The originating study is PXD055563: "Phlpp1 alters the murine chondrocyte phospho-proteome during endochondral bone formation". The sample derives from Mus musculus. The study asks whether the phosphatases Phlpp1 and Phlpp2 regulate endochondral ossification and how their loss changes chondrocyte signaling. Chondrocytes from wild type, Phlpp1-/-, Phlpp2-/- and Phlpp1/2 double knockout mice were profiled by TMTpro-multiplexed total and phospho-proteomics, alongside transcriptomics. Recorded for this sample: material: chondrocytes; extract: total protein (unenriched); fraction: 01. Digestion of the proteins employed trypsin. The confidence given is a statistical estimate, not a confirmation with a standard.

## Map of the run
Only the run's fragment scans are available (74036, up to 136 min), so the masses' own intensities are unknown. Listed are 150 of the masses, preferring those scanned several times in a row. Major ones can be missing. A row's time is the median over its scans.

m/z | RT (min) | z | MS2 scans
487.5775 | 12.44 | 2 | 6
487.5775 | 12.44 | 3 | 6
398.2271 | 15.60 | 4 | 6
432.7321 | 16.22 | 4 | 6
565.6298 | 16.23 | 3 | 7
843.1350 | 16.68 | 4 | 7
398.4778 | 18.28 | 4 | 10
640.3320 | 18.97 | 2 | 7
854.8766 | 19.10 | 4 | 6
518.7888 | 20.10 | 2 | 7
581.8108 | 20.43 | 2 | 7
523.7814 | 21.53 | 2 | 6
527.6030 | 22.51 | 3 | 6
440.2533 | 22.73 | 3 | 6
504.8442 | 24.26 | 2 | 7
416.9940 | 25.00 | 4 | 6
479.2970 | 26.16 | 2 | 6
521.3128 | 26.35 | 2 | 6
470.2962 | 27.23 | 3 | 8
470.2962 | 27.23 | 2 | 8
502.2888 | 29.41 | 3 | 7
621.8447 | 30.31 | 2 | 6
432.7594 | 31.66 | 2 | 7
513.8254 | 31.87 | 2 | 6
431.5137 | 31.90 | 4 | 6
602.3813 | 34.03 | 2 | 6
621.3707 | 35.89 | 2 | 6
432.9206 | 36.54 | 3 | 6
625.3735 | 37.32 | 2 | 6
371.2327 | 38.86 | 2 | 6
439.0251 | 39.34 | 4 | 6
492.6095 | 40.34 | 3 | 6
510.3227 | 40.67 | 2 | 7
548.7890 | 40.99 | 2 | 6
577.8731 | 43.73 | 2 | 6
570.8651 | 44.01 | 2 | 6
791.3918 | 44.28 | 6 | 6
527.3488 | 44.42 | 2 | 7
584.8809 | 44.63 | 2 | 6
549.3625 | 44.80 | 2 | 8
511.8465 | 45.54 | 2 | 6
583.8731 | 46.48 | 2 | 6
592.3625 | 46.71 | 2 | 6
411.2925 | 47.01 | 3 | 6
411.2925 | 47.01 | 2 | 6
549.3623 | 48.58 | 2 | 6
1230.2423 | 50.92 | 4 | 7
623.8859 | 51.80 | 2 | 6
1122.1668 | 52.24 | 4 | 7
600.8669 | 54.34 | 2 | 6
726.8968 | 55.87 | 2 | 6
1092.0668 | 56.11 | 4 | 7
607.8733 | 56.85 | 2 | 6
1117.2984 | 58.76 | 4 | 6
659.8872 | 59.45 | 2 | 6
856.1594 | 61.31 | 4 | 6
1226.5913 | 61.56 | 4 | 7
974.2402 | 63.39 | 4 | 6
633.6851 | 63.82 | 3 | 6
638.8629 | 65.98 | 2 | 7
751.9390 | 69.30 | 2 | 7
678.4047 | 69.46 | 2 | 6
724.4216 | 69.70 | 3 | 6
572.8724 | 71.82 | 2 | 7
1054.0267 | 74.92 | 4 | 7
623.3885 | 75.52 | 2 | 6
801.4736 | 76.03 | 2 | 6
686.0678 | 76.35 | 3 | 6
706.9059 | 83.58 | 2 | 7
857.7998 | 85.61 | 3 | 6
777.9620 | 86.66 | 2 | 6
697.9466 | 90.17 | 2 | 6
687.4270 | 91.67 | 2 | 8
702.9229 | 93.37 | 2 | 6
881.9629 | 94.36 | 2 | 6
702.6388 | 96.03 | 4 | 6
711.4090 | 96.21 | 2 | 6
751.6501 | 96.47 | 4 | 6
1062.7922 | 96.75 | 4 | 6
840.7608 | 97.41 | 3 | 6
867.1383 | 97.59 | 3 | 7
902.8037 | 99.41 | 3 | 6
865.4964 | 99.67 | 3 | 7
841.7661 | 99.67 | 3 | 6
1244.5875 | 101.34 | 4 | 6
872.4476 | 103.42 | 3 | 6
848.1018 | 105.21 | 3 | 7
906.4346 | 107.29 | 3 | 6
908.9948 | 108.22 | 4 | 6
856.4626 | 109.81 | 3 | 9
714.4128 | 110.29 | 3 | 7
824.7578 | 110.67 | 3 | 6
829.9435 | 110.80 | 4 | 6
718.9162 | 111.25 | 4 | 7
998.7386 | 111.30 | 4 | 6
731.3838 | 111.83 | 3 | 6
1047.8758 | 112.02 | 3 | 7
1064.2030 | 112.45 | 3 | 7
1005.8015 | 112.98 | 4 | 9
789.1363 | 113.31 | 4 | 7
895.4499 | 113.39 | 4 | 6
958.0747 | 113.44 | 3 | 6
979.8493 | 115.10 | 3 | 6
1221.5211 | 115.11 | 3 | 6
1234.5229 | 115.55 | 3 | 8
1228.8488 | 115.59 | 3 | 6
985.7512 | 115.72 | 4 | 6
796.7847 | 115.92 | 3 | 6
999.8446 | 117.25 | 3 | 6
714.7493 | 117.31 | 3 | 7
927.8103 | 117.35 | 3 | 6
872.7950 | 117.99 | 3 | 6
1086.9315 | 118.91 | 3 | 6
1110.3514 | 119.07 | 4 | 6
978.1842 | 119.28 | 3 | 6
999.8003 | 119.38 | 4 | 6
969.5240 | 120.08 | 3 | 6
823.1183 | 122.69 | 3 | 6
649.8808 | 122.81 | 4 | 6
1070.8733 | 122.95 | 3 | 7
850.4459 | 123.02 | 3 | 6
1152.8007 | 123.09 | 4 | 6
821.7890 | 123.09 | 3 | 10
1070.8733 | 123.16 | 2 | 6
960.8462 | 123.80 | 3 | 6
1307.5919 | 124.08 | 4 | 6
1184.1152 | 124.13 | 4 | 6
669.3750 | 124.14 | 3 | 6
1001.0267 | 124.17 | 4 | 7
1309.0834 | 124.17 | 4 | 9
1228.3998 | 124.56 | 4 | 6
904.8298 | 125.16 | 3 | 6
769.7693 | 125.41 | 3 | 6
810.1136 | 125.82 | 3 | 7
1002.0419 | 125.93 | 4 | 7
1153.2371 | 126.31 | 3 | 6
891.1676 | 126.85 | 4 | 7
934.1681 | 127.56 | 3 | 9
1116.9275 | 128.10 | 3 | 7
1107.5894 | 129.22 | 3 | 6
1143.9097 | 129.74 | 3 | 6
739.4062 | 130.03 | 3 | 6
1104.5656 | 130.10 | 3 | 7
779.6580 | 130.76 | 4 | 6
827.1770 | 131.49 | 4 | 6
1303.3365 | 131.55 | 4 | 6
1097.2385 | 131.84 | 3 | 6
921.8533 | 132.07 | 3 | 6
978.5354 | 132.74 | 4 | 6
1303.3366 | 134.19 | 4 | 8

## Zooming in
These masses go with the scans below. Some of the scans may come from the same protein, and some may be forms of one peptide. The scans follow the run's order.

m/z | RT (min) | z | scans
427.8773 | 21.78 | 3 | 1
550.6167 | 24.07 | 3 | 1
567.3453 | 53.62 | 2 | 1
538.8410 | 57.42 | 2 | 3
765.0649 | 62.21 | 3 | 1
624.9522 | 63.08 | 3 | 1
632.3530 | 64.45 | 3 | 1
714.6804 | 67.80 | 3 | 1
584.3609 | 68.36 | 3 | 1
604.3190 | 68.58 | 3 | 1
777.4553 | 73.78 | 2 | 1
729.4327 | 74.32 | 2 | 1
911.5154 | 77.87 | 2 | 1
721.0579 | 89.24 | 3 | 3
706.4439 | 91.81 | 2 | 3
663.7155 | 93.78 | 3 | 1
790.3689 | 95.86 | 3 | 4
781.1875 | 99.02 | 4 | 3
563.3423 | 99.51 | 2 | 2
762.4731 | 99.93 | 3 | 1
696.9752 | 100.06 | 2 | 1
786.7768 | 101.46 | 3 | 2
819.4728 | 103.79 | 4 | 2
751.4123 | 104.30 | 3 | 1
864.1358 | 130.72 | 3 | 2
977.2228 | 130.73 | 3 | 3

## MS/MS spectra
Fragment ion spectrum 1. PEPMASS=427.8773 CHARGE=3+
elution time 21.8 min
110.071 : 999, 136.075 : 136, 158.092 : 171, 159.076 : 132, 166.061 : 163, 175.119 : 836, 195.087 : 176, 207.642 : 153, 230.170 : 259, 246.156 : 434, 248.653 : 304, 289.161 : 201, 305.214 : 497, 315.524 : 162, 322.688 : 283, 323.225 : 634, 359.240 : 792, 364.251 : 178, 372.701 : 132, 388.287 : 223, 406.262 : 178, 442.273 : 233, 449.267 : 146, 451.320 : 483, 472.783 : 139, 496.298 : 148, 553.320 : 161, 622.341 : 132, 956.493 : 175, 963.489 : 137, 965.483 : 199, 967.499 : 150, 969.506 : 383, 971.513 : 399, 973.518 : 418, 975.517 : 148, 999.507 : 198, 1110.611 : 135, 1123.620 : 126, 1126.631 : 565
Leading candidate: unassigned

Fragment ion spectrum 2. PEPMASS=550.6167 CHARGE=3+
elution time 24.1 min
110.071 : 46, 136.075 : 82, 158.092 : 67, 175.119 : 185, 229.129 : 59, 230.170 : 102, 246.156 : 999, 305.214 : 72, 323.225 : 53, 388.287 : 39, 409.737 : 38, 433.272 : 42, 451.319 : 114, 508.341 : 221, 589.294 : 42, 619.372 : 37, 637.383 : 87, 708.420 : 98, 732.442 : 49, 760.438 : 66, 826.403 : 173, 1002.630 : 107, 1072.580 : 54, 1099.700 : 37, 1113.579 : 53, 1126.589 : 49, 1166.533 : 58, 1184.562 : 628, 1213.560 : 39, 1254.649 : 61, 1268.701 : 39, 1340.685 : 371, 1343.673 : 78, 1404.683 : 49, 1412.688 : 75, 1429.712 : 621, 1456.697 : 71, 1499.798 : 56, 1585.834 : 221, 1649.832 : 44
Leading candidate: [+304.2071]-GAGNRPGM[+15.9949]EVDAR
Reliability: 90%
Source protein: Dihydropyrimidinase-like 3 (Dpysl3, E9PWE8)
Explained peaks: 175.119 y1, 246.156 y2, 589.294 y5, 433.272 b2, 760.438 b5, 1404.683 b11, 158.092 y1-NH3, 229.129 y2-NH3, 826.403 y8-CH4SO, 1126.589 b9-CH4SO, 1340.685 b11-CH4SO, 732.442 a5, 1649.832 precursor, 305.214 intact tag

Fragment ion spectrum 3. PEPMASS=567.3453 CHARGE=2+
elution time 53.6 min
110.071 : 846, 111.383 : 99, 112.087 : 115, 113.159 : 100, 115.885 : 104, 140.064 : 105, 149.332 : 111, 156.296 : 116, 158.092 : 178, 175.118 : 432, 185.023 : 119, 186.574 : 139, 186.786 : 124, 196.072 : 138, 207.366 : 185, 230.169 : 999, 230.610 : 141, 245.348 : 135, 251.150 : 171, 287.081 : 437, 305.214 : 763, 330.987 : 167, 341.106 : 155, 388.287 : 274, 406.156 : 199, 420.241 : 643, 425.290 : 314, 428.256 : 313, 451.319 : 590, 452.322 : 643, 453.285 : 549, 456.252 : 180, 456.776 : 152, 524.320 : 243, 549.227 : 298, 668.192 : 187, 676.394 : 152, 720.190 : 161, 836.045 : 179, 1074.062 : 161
Leading candidate: no peptide assigned

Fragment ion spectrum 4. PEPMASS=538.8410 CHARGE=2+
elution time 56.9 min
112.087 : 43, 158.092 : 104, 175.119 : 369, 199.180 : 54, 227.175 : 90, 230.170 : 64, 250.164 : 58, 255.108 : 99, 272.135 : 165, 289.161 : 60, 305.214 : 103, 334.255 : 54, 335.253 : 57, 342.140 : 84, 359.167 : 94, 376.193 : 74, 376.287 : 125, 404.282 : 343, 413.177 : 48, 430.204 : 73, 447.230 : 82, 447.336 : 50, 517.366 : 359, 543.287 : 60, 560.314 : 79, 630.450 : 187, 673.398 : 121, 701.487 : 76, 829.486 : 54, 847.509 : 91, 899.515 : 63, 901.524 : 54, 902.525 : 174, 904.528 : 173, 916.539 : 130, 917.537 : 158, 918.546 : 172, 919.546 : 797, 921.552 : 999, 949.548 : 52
Leading candidate: [+304.2071]-VILASNR
Reliability: 99%
Source protein: Protein transport protein Sec61 subunit alpha isoform 2 (Sec61a2, Q9JLR1) (or a close relative)
Explained peaks: 175.119 y1, 289.161 y2, 376.193 y3, 447.230 y4, 560.314 y5, 673.398 y6, 404.282 b1, 517.366 b2, 630.450 b3, 701.487 b4, 158.092 y1-NH3, 272.135 y2-NH3, 359.167 y3-NH3, 430.204 y4-NH3, 543.287 y5-NH3, 376.287 a1, 112.087 immonium R-NH3, 305.214 intact tag

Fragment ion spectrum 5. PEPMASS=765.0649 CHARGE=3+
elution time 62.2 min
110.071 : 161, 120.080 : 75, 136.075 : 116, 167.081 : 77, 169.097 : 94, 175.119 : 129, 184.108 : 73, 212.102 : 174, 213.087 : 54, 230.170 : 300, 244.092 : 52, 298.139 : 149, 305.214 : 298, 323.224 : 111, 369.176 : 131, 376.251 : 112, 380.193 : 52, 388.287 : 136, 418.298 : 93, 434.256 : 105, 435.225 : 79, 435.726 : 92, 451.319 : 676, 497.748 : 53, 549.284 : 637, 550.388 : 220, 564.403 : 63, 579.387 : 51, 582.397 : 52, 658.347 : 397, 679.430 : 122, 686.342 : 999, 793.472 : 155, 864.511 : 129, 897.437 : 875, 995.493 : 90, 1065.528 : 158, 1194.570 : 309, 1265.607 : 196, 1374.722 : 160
Leading candidate: [+304.2071]-EDHPNPAEAYANEVK[+304.2071] at M+1
Reliability: 99%
Source protein: 5-phosphohydroxy-L-lysine phospho-lyase (Phykpl, Q8R1K4)
Explained peaks: 451.319 y1, 550.388 y2, 679.430 y3, 793.472 y4, 864.511 y5, 434.256 b1, 549.284 b2, 686.342 b3, 897.437 b5, 497.748 b6 2+, 1065.528 b7, 1194.570 b8, 1265.607 b9, 658.347 a3, 169.097 PA internal, 184.108 PN-CO internal, 212.102 PN internal, 244.092 NE internal, 298.139 PAE internal, 369.176 PAEA internal, 380.193 PNPA internal, 110.071 immonium H, 136.075 immonium Y, 305.214 intact tag

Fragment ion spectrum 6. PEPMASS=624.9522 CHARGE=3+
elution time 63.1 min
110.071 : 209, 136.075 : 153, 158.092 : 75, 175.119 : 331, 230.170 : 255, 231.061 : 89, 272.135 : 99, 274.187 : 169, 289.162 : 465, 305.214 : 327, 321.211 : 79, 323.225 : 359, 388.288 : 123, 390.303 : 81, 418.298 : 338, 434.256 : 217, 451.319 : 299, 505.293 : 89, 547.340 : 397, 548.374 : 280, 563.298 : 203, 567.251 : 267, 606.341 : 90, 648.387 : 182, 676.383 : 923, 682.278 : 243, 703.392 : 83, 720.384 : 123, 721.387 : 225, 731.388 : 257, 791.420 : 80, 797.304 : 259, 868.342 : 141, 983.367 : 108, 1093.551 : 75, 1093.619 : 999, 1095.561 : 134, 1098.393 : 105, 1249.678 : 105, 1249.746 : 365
Leading candidate: [+304.2071]-LEEVDDADDYDNR
Reliability: 99%
Source protein: Calpain-1 catalytic subunit (Capn1, O35350)
Explained peaks: 175.119 y1, 289.162 y2, 567.251 y4, 682.278 y5, 797.304 y6, 868.342 y7, 983.367 y8, 1098.393 y9, 418.298 b1, 547.340 b2, 676.383 b3, 158.092 y1-NH3, 272.135 y2-NH3, 390.303 a1, 648.387 a3, 231.061 DD internal, 136.075 immonium Y, 305.214 intact tag

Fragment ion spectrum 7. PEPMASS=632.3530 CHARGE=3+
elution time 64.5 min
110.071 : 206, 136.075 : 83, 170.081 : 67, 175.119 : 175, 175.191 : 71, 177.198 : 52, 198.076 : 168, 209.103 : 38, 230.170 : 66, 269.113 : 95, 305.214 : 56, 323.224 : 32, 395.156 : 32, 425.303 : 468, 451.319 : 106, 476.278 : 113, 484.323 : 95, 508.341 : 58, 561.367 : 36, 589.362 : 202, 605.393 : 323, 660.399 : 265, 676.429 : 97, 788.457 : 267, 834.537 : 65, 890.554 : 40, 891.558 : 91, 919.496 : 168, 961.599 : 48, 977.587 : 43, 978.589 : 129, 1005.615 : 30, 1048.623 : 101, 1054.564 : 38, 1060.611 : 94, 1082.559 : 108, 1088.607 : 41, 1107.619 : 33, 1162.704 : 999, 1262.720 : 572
Leading candidate: [+304.2071]-GNIAQMYHAPGK[+304.2071]
Reliability: 99%
Source protein: Periodic tryptophan protein 2 homolog (Pwp2, Q8BU03)
Explained peaks: 451.319 y1, 508.341 y2, 605.393 y3, 676.429 y4, 476.278 b2, 589.362 b3, 660.399 b4, 788.457 b5, 919.496 b6, 1082.559 b7, 561.367 a3, 1054.564 a7, 110.071 immonium H, 136.075 immonium Y, 305.214 intact tag

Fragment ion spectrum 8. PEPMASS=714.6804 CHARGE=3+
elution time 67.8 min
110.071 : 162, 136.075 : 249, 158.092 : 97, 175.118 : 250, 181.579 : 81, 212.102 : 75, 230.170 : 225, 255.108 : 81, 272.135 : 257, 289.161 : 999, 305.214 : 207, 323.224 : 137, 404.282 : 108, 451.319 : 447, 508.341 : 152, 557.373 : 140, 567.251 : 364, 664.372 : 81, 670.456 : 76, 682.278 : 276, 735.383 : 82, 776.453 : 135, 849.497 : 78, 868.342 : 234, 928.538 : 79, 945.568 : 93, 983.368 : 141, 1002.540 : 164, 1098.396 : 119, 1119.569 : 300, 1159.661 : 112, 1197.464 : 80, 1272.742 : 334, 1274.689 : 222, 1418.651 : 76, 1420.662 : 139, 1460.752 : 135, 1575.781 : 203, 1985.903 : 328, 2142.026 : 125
Relative to scan 6, the neutral mass is about 269.18 Da heavier. The peaks in common include scan 6's y1, y2, y4, y5, y7, y8 and y9. Moved by the same mass: scan 6's b3 to 945.568 (b5 here).
Leading candidate: [+304.2071]-IRLEEVDDADDYDNR
Reliability: 99%
Source protein: Calpain-1 catalytic subunit (Capn1, O35350)
Explained peaks: 175.118 y1, 289.161 y2, 567.251 y4, 682.278 y5, 868.342 y7, 983.368 y8, 1098.396 y9, 1197.464 y10, 945.568 b5, 1159.661 b7, 1274.689 b8, 1460.752 b10, 1575.781 b11, 158.092 y1-NH3, 272.135 y2-NH3, 557.373 b2-NH3, 670.456 b3-NH3, 928.538 b5-NH3, 2142.026 precursor, 136.075 immonium Y, 305.214 intact tag

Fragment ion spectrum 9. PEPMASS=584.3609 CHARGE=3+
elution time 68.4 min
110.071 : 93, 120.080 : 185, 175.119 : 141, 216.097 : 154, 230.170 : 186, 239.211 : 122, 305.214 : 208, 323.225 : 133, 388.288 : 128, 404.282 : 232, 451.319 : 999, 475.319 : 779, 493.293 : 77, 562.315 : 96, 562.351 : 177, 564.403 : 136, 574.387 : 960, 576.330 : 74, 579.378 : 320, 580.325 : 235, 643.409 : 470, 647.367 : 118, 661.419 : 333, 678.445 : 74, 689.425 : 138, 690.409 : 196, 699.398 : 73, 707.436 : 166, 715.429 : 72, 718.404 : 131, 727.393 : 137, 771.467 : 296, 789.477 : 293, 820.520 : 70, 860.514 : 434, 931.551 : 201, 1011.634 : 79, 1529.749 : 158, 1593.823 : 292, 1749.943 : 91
Leading candidate: [+304.2071]-VAVSQAALQQK[+304.2071]
Reliability: 99%
Source protein: Protein WWC2 (Wwc2, Q6NXJ0)
Explained peaks: 451.319 y1, 579.378 y2, 707.436 y3, 820.520 y4, 404.282 b1, 475.319 b2, 574.387 b3, 661.419 b4, 789.477 b5, 860.514 b6, 931.551 b7, 562.351 y2-NH3, 689.425 y3-H2O, 690.409 y3-NH3, 643.409 b4-H2O, 771.467 b5-H2O, 216.097 SQ internal, 305.214 intact tag

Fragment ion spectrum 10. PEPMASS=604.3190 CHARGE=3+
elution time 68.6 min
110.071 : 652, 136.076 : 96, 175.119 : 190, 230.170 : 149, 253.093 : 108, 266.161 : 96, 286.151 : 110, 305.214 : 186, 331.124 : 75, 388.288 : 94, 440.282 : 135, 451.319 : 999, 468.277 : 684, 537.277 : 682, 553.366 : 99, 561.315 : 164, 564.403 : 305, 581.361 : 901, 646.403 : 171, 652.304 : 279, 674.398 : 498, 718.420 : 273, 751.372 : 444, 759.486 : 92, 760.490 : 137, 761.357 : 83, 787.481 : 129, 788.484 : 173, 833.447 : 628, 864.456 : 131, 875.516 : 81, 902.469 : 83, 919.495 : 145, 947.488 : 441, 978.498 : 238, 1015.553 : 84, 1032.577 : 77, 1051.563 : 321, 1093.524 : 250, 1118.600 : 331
Leading candidate: [+304.2071]-YLHDNIVDYAQR
Reliability: 99%
Source protein: 5-phosphohydroxy-L-lysine phospho-lyase (Phykpl, Q8R1K4)
Explained peaks: 175.119 y1, 537.277 y4, 652.304 y5, 751.372 y6, 864.456 y7, 978.498 y8, 1093.524 y9, 468.277 b1, 581.361 b2, 718.420 b3, 833.447 b4, 947.488 b5, 286.151 y2-NH3, 440.282 a1, 553.366 a2, 919.495 a5, 253.093 HD internal, 110.071 immonium H, 136.076 immonium Y, 305.214 intact tag

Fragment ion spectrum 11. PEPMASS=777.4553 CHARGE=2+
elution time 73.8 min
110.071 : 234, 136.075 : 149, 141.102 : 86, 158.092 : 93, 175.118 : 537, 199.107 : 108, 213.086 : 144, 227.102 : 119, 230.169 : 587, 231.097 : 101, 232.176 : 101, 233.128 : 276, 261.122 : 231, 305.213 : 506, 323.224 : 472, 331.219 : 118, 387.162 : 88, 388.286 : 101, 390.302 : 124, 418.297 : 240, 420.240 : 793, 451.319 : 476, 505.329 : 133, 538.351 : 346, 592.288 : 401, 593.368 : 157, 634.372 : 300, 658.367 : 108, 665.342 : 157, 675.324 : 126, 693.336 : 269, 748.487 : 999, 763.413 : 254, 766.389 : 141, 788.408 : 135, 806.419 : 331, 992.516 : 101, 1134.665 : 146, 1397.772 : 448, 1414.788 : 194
Leading candidate: [+304.2071]-N[+0.9840]GDTLPLSK[+304.2071]
Reliability: 99%
Source protein: U3 small nucleolar RNA-associated protein 4 homolog (Utp4, Q8R2N2)
Explained peaks: 451.319 y1, 538.351 y2, 748.487 y4, 1134.665 y8, 420.240 b1, 592.288 b3, 693.336 b4, 806.419 b5, 675.324 b4-H2O, 788.408 b5-H2O, 665.342 a4, 305.213 intact tag

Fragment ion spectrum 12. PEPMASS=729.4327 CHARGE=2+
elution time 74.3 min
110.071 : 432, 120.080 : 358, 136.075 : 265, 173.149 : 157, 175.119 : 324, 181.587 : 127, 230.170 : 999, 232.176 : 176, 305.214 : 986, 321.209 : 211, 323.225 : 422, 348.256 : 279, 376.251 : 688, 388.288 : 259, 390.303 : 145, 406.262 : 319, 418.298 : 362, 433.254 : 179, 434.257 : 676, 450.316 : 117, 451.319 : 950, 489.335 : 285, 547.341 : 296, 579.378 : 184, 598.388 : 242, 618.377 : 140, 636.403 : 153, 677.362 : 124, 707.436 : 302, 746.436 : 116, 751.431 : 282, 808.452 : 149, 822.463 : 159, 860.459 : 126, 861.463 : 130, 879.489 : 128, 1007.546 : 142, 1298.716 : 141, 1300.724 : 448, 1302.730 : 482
Leading candidate: [+304.2071]-ALFN[+0.9840]GAQK[+304.2071]
Reliability: 99%
Source protein: Protein transport protein Sec61 subunit alpha isoform 2 (Sec61a2, Q9JLR1) (or a close relative)
Explained peaks: 451.319 y1, 579.378 y2, 707.436 y4, 822.463 y5, 376.251 b1, 489.335 b2, 636.403 b3, 751.431 b4, 808.452 b5, 879.489 b6, 1007.546 b7, 348.256 a1, 120.080 immonium F, 305.214 intact tag

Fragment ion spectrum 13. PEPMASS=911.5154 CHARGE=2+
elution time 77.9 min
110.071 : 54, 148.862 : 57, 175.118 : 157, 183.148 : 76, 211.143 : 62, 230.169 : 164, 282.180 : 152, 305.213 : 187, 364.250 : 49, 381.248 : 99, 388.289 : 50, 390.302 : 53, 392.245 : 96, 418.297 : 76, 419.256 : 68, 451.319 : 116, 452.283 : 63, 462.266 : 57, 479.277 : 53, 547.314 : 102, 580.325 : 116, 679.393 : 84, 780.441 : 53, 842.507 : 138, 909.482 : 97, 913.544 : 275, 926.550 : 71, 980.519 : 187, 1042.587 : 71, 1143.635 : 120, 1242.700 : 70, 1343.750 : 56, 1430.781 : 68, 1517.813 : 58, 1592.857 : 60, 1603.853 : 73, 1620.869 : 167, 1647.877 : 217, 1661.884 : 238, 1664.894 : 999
Leading candidate: [+304.2071]-SSTVTEAPIAVVTSR
Reliability: 99%
Source protein: Serine/threonine-protein kinase Nek9 (Nek9, Q8K1R7)
Explained peaks: 175.118 y1, 462.266 y4, 842.507 y8, 913.544 y9, 1042.587 y10, 1143.635 y11, 1242.700 y12, 1343.750 y13, 1430.781 y14, 392.245 b1, 479.277 b2, 580.325 b3, 679.393 b4, 780.441 b5, 909.482 b6, 980.519 b7, 364.250 a1, 282.180 API internal, 381.248 PIAV internal, 305.213 intact tag

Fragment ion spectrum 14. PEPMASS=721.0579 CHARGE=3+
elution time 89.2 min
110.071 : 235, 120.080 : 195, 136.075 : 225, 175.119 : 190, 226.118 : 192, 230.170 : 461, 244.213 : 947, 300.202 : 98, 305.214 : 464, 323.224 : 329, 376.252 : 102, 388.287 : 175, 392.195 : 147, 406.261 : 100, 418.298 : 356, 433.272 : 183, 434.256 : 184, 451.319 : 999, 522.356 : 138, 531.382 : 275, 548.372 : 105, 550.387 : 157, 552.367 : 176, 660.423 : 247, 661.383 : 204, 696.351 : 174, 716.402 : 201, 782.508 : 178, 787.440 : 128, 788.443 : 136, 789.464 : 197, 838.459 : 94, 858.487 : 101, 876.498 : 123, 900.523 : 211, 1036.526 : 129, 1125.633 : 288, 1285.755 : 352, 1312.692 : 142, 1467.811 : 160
Leading candidate: [+304.2071]-LIEESC[+57.0215]PQLANSVQIR
Reliability: 99%
Source protein: Anaphase-promoting complex subunit 5 (Anapc5, Q8BTZ4)
Explained peaks: 175.119 y1, 716.402 y6, 787.440 y7, 900.523 y8, 1125.633 y10, 418.298 b1, 531.382 b2, 660.423 b3, 789.464 b4, 876.498 b5, 1036.526 b6, 858.487 b5-H2O, 305.214 intact tag

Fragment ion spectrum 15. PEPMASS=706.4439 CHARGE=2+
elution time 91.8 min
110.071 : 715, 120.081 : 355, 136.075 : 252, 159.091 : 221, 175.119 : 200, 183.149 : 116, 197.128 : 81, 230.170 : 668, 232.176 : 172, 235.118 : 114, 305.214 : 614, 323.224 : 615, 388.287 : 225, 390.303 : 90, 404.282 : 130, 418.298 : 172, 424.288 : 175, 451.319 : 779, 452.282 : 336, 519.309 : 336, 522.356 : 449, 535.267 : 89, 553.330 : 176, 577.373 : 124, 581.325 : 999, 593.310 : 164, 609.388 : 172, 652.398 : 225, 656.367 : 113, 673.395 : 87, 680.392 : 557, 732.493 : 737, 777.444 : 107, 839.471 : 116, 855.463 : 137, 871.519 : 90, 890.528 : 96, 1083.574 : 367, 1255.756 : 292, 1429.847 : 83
Leading candidate: [+304.2071]-FEVPIAK[+304.2071]
Reliability: 99%
Source protein: COMM domain-containing protein 5 (Commd5, Q8R395)
Explained peaks: 451.319 y1, 522.356 y2, 732.493 y4, 452.282 b1, 581.325 b2, 680.392 b3, 777.444 b4, 890.528 b5, 424.288 a1, 553.330 a2, 652.398 a3, 197.128 VP internal, 120.081 immonium F, 305.214 intact tag

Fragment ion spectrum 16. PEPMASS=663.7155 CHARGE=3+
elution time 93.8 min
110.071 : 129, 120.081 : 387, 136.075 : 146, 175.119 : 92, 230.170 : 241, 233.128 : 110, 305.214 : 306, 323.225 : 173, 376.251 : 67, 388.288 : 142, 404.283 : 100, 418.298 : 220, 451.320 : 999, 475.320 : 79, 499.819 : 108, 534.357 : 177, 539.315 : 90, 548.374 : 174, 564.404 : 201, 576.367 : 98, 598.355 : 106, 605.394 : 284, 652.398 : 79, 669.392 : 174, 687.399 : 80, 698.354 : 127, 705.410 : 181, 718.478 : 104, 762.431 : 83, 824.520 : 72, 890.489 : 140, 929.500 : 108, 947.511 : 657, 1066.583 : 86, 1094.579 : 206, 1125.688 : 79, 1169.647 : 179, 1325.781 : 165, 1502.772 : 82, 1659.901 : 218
Leading candidate: [+304.2071]-IGTEGQGFLIAM[+15.9949]K[+304.2071]
Reliability: 99%
Source protein: Isobutyryl-CoA dehydrogenase, mitochondrial (Acad8, Q9D7B6)
Explained peaks: 451.320 y1, 598.355 y2, 669.392 y3, 418.298 b1, 475.320 b2, 576.367 b3, 705.410 b4, 762.431 b5, 890.489 b6, 947.511 b7, 1094.579 b8, 534.357 y2-CH4SO, 605.394 y3-CH4SO, 718.478 y4-CH4SO, 687.399 b4-H2O, 929.500 b7-H2O, 548.374 a3, 1066.583 a8, 120.081 immonium F, 305.214 intact tag

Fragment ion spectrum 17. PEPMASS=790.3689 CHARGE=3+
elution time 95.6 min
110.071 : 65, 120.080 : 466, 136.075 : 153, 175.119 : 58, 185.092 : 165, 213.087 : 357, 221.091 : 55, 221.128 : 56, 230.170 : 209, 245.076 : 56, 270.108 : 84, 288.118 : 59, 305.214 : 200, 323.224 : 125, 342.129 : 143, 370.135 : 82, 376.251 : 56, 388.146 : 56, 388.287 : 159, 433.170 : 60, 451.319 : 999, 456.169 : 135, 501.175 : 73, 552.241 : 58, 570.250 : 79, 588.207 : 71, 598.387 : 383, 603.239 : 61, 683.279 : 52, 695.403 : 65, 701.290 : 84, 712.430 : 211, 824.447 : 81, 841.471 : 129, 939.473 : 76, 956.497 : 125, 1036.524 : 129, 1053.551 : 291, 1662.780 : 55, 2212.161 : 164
Leading candidate: DGTGGMSIYGETFPDENFK[+304.2071]
Reliability: 90%
Source protein: Peptidyl-prolyl cis-trans isomerase C (Ppic, P30412)
Explained peaks: 451.319 y1, 598.387 y2, 712.430 y3, 841.471 y4, 956.497 y5, 1053.551 y6, 388.146 b5, 695.403 y3-NH3, 824.447 y4-NH3, 939.473 y5-NH3, 1036.524 y6-NH3, 370.135 b5-H2O, 501.175 b6-H2O, 588.207 b7-H2O, 701.290 b8-H2O, 185.092 PD-CO internal, 213.087 PD internal, 221.091 YG internal, 245.076 DE internal, 270.108 GET-H2O internal, 288.118 GET internal, 342.129 PDE internal, 456.169 PDEN internal, 603.239 PDENF internal, 120.080 immonium F, 136.075 immonium Y, 305.214 intact tag

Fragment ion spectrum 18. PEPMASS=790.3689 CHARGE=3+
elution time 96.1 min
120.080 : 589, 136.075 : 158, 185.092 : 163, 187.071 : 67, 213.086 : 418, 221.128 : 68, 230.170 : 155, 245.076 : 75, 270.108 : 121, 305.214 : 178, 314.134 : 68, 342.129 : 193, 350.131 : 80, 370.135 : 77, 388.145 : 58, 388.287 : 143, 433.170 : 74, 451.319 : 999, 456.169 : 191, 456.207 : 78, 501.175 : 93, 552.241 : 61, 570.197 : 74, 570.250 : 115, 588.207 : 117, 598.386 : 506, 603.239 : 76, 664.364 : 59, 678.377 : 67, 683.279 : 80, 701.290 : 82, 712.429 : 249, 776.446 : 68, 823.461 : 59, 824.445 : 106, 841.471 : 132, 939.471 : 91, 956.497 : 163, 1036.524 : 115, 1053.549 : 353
The same precursor as scan 17. Recurring here: scan 17's b5, y1, y2, y3, y4, y5 and y6.
Leading candidate: DGTGGMSIYGETFPDENFK[+304.2071]
Reliability: 90%
Source protein: Peptidyl-prolyl cis-trans isomerase C (Ppic, P30412)
Explained peaks: 451.319 y1, 598.386 y2, 712.429 y3, 841.471 y4, 956.497 y5, 1053.549 y6, 388.145 b5, 823.461 y4-H2O, 824.445 y4-NH3, 939.471 y5-NH3, 1036.524 y6-NH3, 370.135 b5-H2O, 501.175 b6-H2O, 588.207 b7-H2O, 701.290 b8-H2O, 185.092 PD-CO internal, 187.071 GE internal, 213.086 PD internal, 245.076 DE internal, 342.129 PDE internal, 350.131 YGE internal, 456.169 PDEN internal, 603.239 PDENF internal, 120.080 immonium F, 136.075 immonium Y, 305.214 intact tag

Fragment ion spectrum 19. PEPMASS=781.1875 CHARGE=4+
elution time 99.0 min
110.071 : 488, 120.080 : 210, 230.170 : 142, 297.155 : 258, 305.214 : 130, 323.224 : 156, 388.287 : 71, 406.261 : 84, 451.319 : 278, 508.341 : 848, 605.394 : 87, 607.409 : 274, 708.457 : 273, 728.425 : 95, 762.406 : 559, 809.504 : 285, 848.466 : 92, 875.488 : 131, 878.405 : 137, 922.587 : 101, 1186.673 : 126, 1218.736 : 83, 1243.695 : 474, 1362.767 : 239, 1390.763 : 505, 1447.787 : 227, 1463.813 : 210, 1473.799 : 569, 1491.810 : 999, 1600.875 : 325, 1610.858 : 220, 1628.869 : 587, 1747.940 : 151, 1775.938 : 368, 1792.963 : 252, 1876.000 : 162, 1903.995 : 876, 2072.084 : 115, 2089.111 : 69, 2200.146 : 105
Leading candidate: [+304.2071]-DRADLPTLGFTHFQPAQLTTVGK[+304.2071]
Reliability: 99%
Source protein: Adenylosuccinate lyase (Adsl, P54822)
Explained peaks: 451.319 y1, 508.341 y2, 607.409 y3, 708.457 y4, 809.504 y5, 922.587 y6, 1218.736 y9, 762.406 b4, 875.488 b5, 1186.673 b8, 1243.695 b9, 1390.763 b10, 1491.810 b11, 1628.869 b12, 1775.938 b13, 1903.995 b14, 2072.084 b16, 2200.146 b17, 1473.799 b11-H2O, 1610.858 b12-H2O, 1362.767 a10, 1463.813 a11, 1600.875 a12, 1747.940 a13, 1876.000 a14, 297.155 QPA internal, 110.071 immonium H, 120.080 immonium F, 305.214 intact tag

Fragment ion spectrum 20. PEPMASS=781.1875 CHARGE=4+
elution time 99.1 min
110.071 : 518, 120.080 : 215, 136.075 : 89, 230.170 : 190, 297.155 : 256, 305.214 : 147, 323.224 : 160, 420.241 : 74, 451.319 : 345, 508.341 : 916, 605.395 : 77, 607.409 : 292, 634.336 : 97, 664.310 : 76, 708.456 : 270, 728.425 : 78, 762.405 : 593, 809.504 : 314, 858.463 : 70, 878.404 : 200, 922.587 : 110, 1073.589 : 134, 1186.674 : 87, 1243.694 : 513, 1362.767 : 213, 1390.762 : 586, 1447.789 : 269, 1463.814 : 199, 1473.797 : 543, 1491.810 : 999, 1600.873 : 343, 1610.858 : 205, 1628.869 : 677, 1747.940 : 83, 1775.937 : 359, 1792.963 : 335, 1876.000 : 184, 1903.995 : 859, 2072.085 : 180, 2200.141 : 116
Same precursor as scan 19 and at about the same time. The peaks in common include scan 19's b16, b17, y1, y2, y3, y4, y5 and y6.
Leading candidate: [+304.2071]-DRADLPTLGFTHFQPAQLTTVGK[+304.2071]
Reliability: 99%
Source protein: Adenylosuccinate lyase (Adsl, P54822)
Explained peaks: 451.319 y1, 508.341 y2, 607.409 y3, 708.456 y4, 809.504 y5, 922.587 y6, 420.241 b1, 762.405 b4, 1073.589 b7, 1186.674 b8, 1243.694 b9, 1390.762 b10, 1491.810 b11, 1628.869 b12, 1775.937 b13, 1903.995 b14, 2072.085 b16, 2200.141 b17, 858.463 b5-NH3, 1473.797 b11-H2O, 1610.858 b12-H2O, 1362.767 a10, 1463.814 a11, 1600.873 a12, 1747.940 a13, 1876.000 a14, 297.155 QPA internal, 110.071 immonium H, 120.080 immonium F, 305.214 intact tag

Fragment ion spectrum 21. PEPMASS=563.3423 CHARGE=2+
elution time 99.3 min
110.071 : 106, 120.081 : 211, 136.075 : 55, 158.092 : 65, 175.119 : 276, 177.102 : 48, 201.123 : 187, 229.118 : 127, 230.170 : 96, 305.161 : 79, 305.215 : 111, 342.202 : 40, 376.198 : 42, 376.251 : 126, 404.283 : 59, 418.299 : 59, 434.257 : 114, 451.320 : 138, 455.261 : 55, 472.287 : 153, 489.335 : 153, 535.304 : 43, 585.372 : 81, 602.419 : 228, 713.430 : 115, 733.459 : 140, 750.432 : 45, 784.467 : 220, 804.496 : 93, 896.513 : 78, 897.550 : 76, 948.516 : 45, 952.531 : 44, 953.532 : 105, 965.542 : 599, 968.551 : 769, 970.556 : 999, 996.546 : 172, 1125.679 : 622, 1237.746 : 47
Leading candidate: [+304.2071]-AILMAFR
Reliability: 99%
Source protein: Periodic tryptophan protein 2 homolog (Pwp2, Q8BU03)
Explained peaks: 175.119 y1, 750.432 y6, 376.251 b1, 489.335 b2, 602.419 b3, 733.459 b4, 804.496 b5, 158.092 y1-NH3, 305.161 y2-NH3, 376.198 y3-NH3, 1125.679 precursor, 120.081 immonium F, 305.215 intact tag

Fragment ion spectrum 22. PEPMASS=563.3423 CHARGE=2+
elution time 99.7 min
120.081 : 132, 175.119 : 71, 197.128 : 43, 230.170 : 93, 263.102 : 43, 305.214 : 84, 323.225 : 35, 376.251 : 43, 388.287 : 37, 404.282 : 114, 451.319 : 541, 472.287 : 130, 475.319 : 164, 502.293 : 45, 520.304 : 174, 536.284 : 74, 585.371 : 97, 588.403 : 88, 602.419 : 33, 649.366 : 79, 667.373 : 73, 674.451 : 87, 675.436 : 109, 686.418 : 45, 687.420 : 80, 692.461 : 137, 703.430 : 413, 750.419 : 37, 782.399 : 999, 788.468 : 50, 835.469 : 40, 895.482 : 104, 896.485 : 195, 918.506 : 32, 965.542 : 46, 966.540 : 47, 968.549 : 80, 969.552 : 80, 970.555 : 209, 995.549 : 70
The same precursor as scan 21 and at about the same time. The peaks in common include scan 21's b1, b3, y1 and y6.
Leading candidate: [+304.2071]-AILMAFR
Reliability: 80%
Could also be: other, probability 20%
Source protein: Periodic tryptophan protein 2 homolog (Pwp2, Q8BU03), if the peptide is right
Explained peaks: 175.119 y1, 750.419 y6, 376.251 b1, 602.419 b3, 120.081 immonium F, 305.214 intact tag

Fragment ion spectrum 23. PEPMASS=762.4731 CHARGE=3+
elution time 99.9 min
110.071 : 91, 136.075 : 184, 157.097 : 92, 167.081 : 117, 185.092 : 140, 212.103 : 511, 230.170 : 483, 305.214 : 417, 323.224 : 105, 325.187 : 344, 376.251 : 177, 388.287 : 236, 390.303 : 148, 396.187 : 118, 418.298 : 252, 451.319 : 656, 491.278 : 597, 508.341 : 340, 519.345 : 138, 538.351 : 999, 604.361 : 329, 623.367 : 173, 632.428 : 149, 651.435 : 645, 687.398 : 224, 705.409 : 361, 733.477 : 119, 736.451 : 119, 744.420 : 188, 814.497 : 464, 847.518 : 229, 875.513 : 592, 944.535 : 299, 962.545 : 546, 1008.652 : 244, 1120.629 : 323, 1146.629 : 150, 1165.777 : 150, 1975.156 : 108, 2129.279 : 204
Leading candidate: [+304.2071]-ITLTK[+304.2071]PTWLDGK[+304.2071]
Reliability: 99%
Source protein: Peptidyl-prolyl cis-trans isomerase C (Ppic, P30412)
Explained peaks: 451.319 y1, 508.341 y2, 623.367 y3, 736.451 y4, 1120.629 y7, 418.298 b1, 519.345 b2, 632.428 b3, 733.477 b4, 1165.777 b5, 875.513 y10-NH3 2+, 390.303 a1, 305.214 intact tag

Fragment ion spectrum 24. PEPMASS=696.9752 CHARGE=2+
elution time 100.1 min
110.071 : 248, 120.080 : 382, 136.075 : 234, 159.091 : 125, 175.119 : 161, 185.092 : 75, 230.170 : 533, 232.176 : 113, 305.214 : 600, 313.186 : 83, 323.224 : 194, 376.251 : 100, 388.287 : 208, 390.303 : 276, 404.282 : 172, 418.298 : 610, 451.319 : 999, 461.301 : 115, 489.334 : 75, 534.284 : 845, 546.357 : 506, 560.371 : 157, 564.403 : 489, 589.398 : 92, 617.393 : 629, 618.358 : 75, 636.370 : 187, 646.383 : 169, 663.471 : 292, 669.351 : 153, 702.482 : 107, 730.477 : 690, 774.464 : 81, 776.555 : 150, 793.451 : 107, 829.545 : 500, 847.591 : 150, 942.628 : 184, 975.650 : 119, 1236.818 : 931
Leading candidate: [+304.2071]-LQALVLK[+304.2071]
Reliability: 99%
Source protein: Serine/threonine-protein kinase Nek9 (Nek9, Q8K1R7)
Explained peaks: 451.319 y1, 564.403 y2, 663.471 y3, 776.555 y4, 847.591 y5, 975.650 y6, 418.298 b1, 546.357 b2, 617.393 b3, 730.477 b4, 829.545 b5, 942.628 b6, 390.303 a1, 589.398 a3, 702.482 a4, 313.186 QAL internal, 305.214 intact tag

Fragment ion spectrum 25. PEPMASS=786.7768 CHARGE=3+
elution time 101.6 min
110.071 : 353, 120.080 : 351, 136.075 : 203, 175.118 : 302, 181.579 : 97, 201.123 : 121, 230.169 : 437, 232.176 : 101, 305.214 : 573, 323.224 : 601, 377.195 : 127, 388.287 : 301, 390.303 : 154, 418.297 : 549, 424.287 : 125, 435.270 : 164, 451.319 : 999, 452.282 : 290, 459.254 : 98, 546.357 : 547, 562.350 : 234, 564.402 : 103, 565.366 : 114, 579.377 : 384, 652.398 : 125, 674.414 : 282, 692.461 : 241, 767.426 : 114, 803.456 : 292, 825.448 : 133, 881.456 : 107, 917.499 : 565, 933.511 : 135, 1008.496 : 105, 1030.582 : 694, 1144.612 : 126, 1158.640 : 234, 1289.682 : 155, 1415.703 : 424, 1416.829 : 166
Leading candidate: [+304.2071]-LQQENLQMFTQLQK[+304.2071] at M+1
Reliability: 99%
Source protein: Serine/threonine-protein kinase Nek9 (Nek9, Q8K1R7)
Explained peaks: 451.319 y1, 579.377 y2, 692.461 y3, 418.297 b1, 546.357 b2, 674.414 b3, 803.456 b4, 917.499 b5, 1030.582 b6, 1158.640 b7, 1289.682 b8, 562.350 y2-NH3, 452.282 y5-H2O 2+, 390.303 a1, 120.080 immonium F, 305.214 intact tag

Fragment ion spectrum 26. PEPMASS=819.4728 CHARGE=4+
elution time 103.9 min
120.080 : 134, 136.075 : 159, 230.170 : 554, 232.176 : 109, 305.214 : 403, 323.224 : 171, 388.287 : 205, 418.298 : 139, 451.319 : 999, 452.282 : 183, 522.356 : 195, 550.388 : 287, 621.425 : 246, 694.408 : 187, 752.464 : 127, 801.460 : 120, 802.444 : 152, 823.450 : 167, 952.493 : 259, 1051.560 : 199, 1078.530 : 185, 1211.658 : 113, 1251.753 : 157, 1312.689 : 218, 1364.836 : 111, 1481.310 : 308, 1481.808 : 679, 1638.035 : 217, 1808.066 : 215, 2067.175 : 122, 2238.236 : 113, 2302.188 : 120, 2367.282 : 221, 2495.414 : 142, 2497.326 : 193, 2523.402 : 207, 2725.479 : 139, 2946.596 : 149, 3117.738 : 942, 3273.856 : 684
Leading candidate: [+304.2071]-FLEEEVRPLLK[+304.2071]PYGNEMAVK[+304.2071]
Reliability: 99%
Source protein: Adenylosuccinate lyase (Adsl, P54822)
Explained peaks: 451.319 y1, 550.388 y2, 621.425 y3, 752.464 y4, 1312.689 y9, 452.282 b1, 694.408 b3, 823.450 b4, 952.493 b5, 1051.560 b6, 2523.402 b16, 2725.479 b18, 2495.414 a16, 120.080 immonium F, 136.075 immonium Y, 305.214 intact tag

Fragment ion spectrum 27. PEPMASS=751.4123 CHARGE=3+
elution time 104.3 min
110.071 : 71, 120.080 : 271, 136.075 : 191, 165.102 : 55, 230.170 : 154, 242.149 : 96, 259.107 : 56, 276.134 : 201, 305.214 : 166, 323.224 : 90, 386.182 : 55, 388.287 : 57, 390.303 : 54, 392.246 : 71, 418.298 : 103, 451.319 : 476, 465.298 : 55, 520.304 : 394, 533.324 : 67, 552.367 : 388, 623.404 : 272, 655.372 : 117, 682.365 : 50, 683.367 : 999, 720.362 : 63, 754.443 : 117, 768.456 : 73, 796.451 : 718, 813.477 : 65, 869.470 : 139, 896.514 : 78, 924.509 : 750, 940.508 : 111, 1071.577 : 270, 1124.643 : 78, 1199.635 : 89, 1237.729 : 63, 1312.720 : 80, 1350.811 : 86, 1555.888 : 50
Leading candidate: [+304.2071]-SQYLQFQLADMATK[+304.2071]
Reliability: 99%
Source protein: Isobutyryl-CoA dehydrogenase, mitochondrial (Acad8, Q9D7B6)
Explained peaks: 451.319 y1, 552.367 y2, 623.404 y3, 754.443 y4, 869.470 y5, 940.508 y6, 392.246 b1, 520.304 b2, 683.367 b3, 796.451 b4, 924.509 b5, 1071.577 b6, 1199.635 b7, 1312.720 b8, 655.372 a3, 768.456 a4, 896.514 a5, 242.149 LQ internal, 276.134 QF internal, 120.080 immonium F, 136.075 immonium Y, 305.214 intact tag

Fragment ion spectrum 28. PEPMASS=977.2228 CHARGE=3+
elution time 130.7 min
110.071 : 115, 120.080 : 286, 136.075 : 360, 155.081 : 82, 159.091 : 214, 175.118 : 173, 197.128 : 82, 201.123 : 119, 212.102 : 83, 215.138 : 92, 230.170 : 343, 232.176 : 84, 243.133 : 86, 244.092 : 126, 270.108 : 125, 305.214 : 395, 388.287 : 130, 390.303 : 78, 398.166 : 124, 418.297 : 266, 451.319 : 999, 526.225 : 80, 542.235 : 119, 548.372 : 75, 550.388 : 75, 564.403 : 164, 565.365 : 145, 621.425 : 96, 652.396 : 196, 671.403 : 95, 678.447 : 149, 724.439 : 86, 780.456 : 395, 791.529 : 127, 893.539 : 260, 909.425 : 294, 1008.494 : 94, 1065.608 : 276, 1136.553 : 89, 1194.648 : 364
Leading candidate: [+304.2071]-LFSAGLNGEILEYDLQALNIK[+304.2071]
Reliability: 90%
Source protein: U3 small nucleolar RNA-associated protein 4 homolog (Utp4, Q8R2N2)
Explained peaks: 451.319 y1, 564.403 y2, 678.447 y3, 791.529 y4, 418.297 b1, 565.365 b2, 652.396 b3, 780.456 b5, 893.539 b6, 390.303 a1, 215.138 EI-CO internal, 243.133 EI internal, 120.080 immonium F, 136.075 immonium Y, 305.214 intact tag

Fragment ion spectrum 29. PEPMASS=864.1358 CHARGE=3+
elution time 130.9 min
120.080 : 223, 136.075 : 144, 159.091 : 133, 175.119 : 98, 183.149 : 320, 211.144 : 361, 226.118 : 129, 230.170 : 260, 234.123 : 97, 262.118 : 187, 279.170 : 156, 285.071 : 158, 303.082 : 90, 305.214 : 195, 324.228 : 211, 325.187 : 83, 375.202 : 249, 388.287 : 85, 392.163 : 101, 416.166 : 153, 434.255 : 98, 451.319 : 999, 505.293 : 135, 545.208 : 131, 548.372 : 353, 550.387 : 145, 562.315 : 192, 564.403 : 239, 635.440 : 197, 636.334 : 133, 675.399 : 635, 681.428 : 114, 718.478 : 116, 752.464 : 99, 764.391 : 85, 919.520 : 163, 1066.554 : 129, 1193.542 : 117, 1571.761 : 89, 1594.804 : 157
Leading candidate: [+304.2071]-QELPFM[+15.9949]ATENIIMAMVK[+304.2071]
Reliability: 98%
Source protein: Adenylosuccinate lyase (Adsl, P54822)
Explained peaks: 451.319 y1, 550.387 y2, 681.428 y3, 752.464 y4, 562.315 b2, 675.399 b3, 919.520 b5, 1066.554 b6, 1594.804 b11, 392.163 PFM[+15.9949] internal, 120.080 immonium F, 305.214 intact tag

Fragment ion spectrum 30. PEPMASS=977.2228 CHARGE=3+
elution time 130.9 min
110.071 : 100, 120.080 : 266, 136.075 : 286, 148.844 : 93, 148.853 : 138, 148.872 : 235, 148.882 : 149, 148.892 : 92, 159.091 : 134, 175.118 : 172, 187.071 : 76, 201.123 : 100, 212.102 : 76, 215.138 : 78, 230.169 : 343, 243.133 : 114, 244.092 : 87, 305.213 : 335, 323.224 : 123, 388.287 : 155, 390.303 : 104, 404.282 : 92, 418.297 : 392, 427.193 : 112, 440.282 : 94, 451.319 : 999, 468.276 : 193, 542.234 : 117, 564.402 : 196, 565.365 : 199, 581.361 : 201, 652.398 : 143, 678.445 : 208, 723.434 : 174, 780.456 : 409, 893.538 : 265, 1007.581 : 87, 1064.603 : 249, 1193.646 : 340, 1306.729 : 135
Same precursor as scan 28 and at about the same time. Recurring here: scan 28's b1, b2, b3, b5, b6, y1, y2 and y3.
Leading candidate: [+304.2071]-LFSAGLNGEILEYDLQALNIK[+304.2071]
Reliability: 99%
Source protein: U3 small nucleolar RNA-associated protein 4 homolog (Utp4, Q8R2N2)
Explained peaks: 451.319 y1, 564.402 y2, 678.445 y3, 418.297 b1, 565.365 b2, 652.398 b3, 723.434 b4, 780.456 b5, 893.538 b6, 1007.581 b7, 1064.603 b8, 1193.646 b9, 1306.729 b10, 390.303 a1, 187.071 GE internal, 215.138 EI-CO internal, 243.133 EI internal, 120.080 immonium F, 136.075 immonium Y, 305.213 intact tag

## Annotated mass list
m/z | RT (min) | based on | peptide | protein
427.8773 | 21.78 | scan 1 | unknown | -
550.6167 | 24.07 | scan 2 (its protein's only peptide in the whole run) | [+304.2071]-GAGNRPGM[+15.9949]EVDAR | Dpysl3 (rests on one peptide)
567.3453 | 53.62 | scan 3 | unknown | -
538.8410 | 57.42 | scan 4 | [+304.2071]-VILASNR | Sec61a2 (or a close relative)
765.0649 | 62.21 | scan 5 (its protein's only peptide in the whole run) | [+304.2071]-EDHPNPAEAYANEVK[+304.2071] at M+1 | Phykpl (rests on one peptide)
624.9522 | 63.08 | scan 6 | [+304.2071]-LEEVDDADDYDNR | Capn1
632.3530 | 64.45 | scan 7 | [+304.2071]-GNIAQMYHAPGK[+304.2071] | Pwp2
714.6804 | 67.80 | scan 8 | [+304.2071]-IRLEEVDDADDYDNR | Capn1
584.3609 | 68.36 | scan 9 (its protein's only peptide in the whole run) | [+304.2071]-VAVSQAALQQK[+304.2071] | Wwc2 (rests on one peptide)
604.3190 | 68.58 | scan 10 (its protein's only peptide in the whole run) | [+304.2071]-YLHDNIVDYAQR | Phykpl (rests on one peptide)
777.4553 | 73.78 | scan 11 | [+304.2071]-N[+0.9840]GDTLPLSK[+304.2071] | Utp4
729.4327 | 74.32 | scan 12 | [+304.2071]-ALFN[+0.9840]GAQK[+304.2071] | Sec61a2 (or a close relative)
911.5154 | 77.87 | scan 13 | [+304.2071]-SSTVTEAPIAVVTSR | Nek9
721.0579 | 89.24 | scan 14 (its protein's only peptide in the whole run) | [+304.2071]-LIEESC[+57.0215]PQLANSVQIR | Anapc5 (rests on one peptide)
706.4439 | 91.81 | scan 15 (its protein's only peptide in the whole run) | [+304.2071]-FEVPIAK[+304.2071] | Commd5 (rests on one peptide)
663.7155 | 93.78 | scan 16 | [+304.2071]-IGTEGQGFLIAM[+15.9949]K[+304.2071] | Acad8
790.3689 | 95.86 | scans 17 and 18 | DGTGGMSIYGETFPDENFK[+304.2071] | Ppic
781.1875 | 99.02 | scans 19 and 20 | [+304.2071]-DRADLPTLGFTHFQPAQLTTVGK[+304.2071] | Adsl
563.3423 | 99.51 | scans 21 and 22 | [+304.2071]-AILMAFR | Pwp2
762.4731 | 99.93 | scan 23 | [+304.2071]-ITLTK[+304.2071]PTWLDGK[+304.2071] | Ppic
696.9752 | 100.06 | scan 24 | [+304.2071]-LQALVLK[+304.2071] | Nek9
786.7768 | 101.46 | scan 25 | [+304.2071]-LQQENLQMFTQLQK[+304.2071] at M+1 | Nek9
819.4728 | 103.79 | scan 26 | [+304.2071]-FLEEEVRPLLK[+304.2071]PYGNEMAVK[+304.2071] | Adsl
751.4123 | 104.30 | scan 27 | [+304.2071]-SQYLQFQLADMATK[+304.2071] | Acad8
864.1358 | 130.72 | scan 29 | [+304.2071]-QELPFM[+15.9949]ATENIIMAMVK[+304.2071] | Adsl
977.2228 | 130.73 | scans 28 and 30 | [+304.2071]-LFSAGLNGEILEYDLQALNIK[+304.2071] | Utp4

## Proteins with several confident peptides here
- Scans 4 and 12: 2 peptides of Protein transport protein Sec61 subunit alpha isoform 2 (Sec61a2, Q9JLR1). These scans cover residues 67-73 and 110-117 of its 476 residues. Each could also come from a close relative.
- Scans 5 and 10: 2 peptides of 5-phosphohydroxy-L-lysine phospho-lyase (Phykpl, Q8R1K4). These scans cover residues 84-95 and 180-194 of its 467 residues.
- Scans 6 and 8: 2 peptides of Calpain-1 catalytic subunit (Capn1, O35350). These scans cover residues 399-413 of its 713 residues.
- Scans 7 and 21: 2 peptides of Periodic tryptophan protein 2 homolog (Pwp2, Q8BU03). These scans cover residues 116-127 and 762-768 of its 919 residues. Scan 22 may belong here too.
- Scans 11, 28 and 30: 2 peptides of U3 small nucleolar RNA-associated protein 4 homolog (Utp4, Q8R2N2). These scans cover residues 74-94 and 369-377 of its 686 residues.
- Scans 13, 24 and 25: 3 peptides of Serine/threonine-protein kinase Nek9 (Nek9, Q8K1R7). These scans cover residues 331-345, 907-913 and 921-934 of its 984 residues.
- Scans 16 and 27: 2 peptides of Isobutyryl-CoA dehydrogenase, mitochondrial (Acad8, Q9D7B6). These scans cover residues 257-269 and 310-323 of its 413 residues.
- Scans 17, 18 and 23: 2 peptides of Peptidyl-prolyl cis-trans isomerase C (Ppic, P30412). These scans cover residues 105-123 and 148-159 of its 212 residues.
- Scans 19, 20, 26 and 29: 3 peptides of Adenylosuccinate lyase (Adsl, P54822). These scans cover residues 148-170, 375-391 and 460-479 of its 484 residues.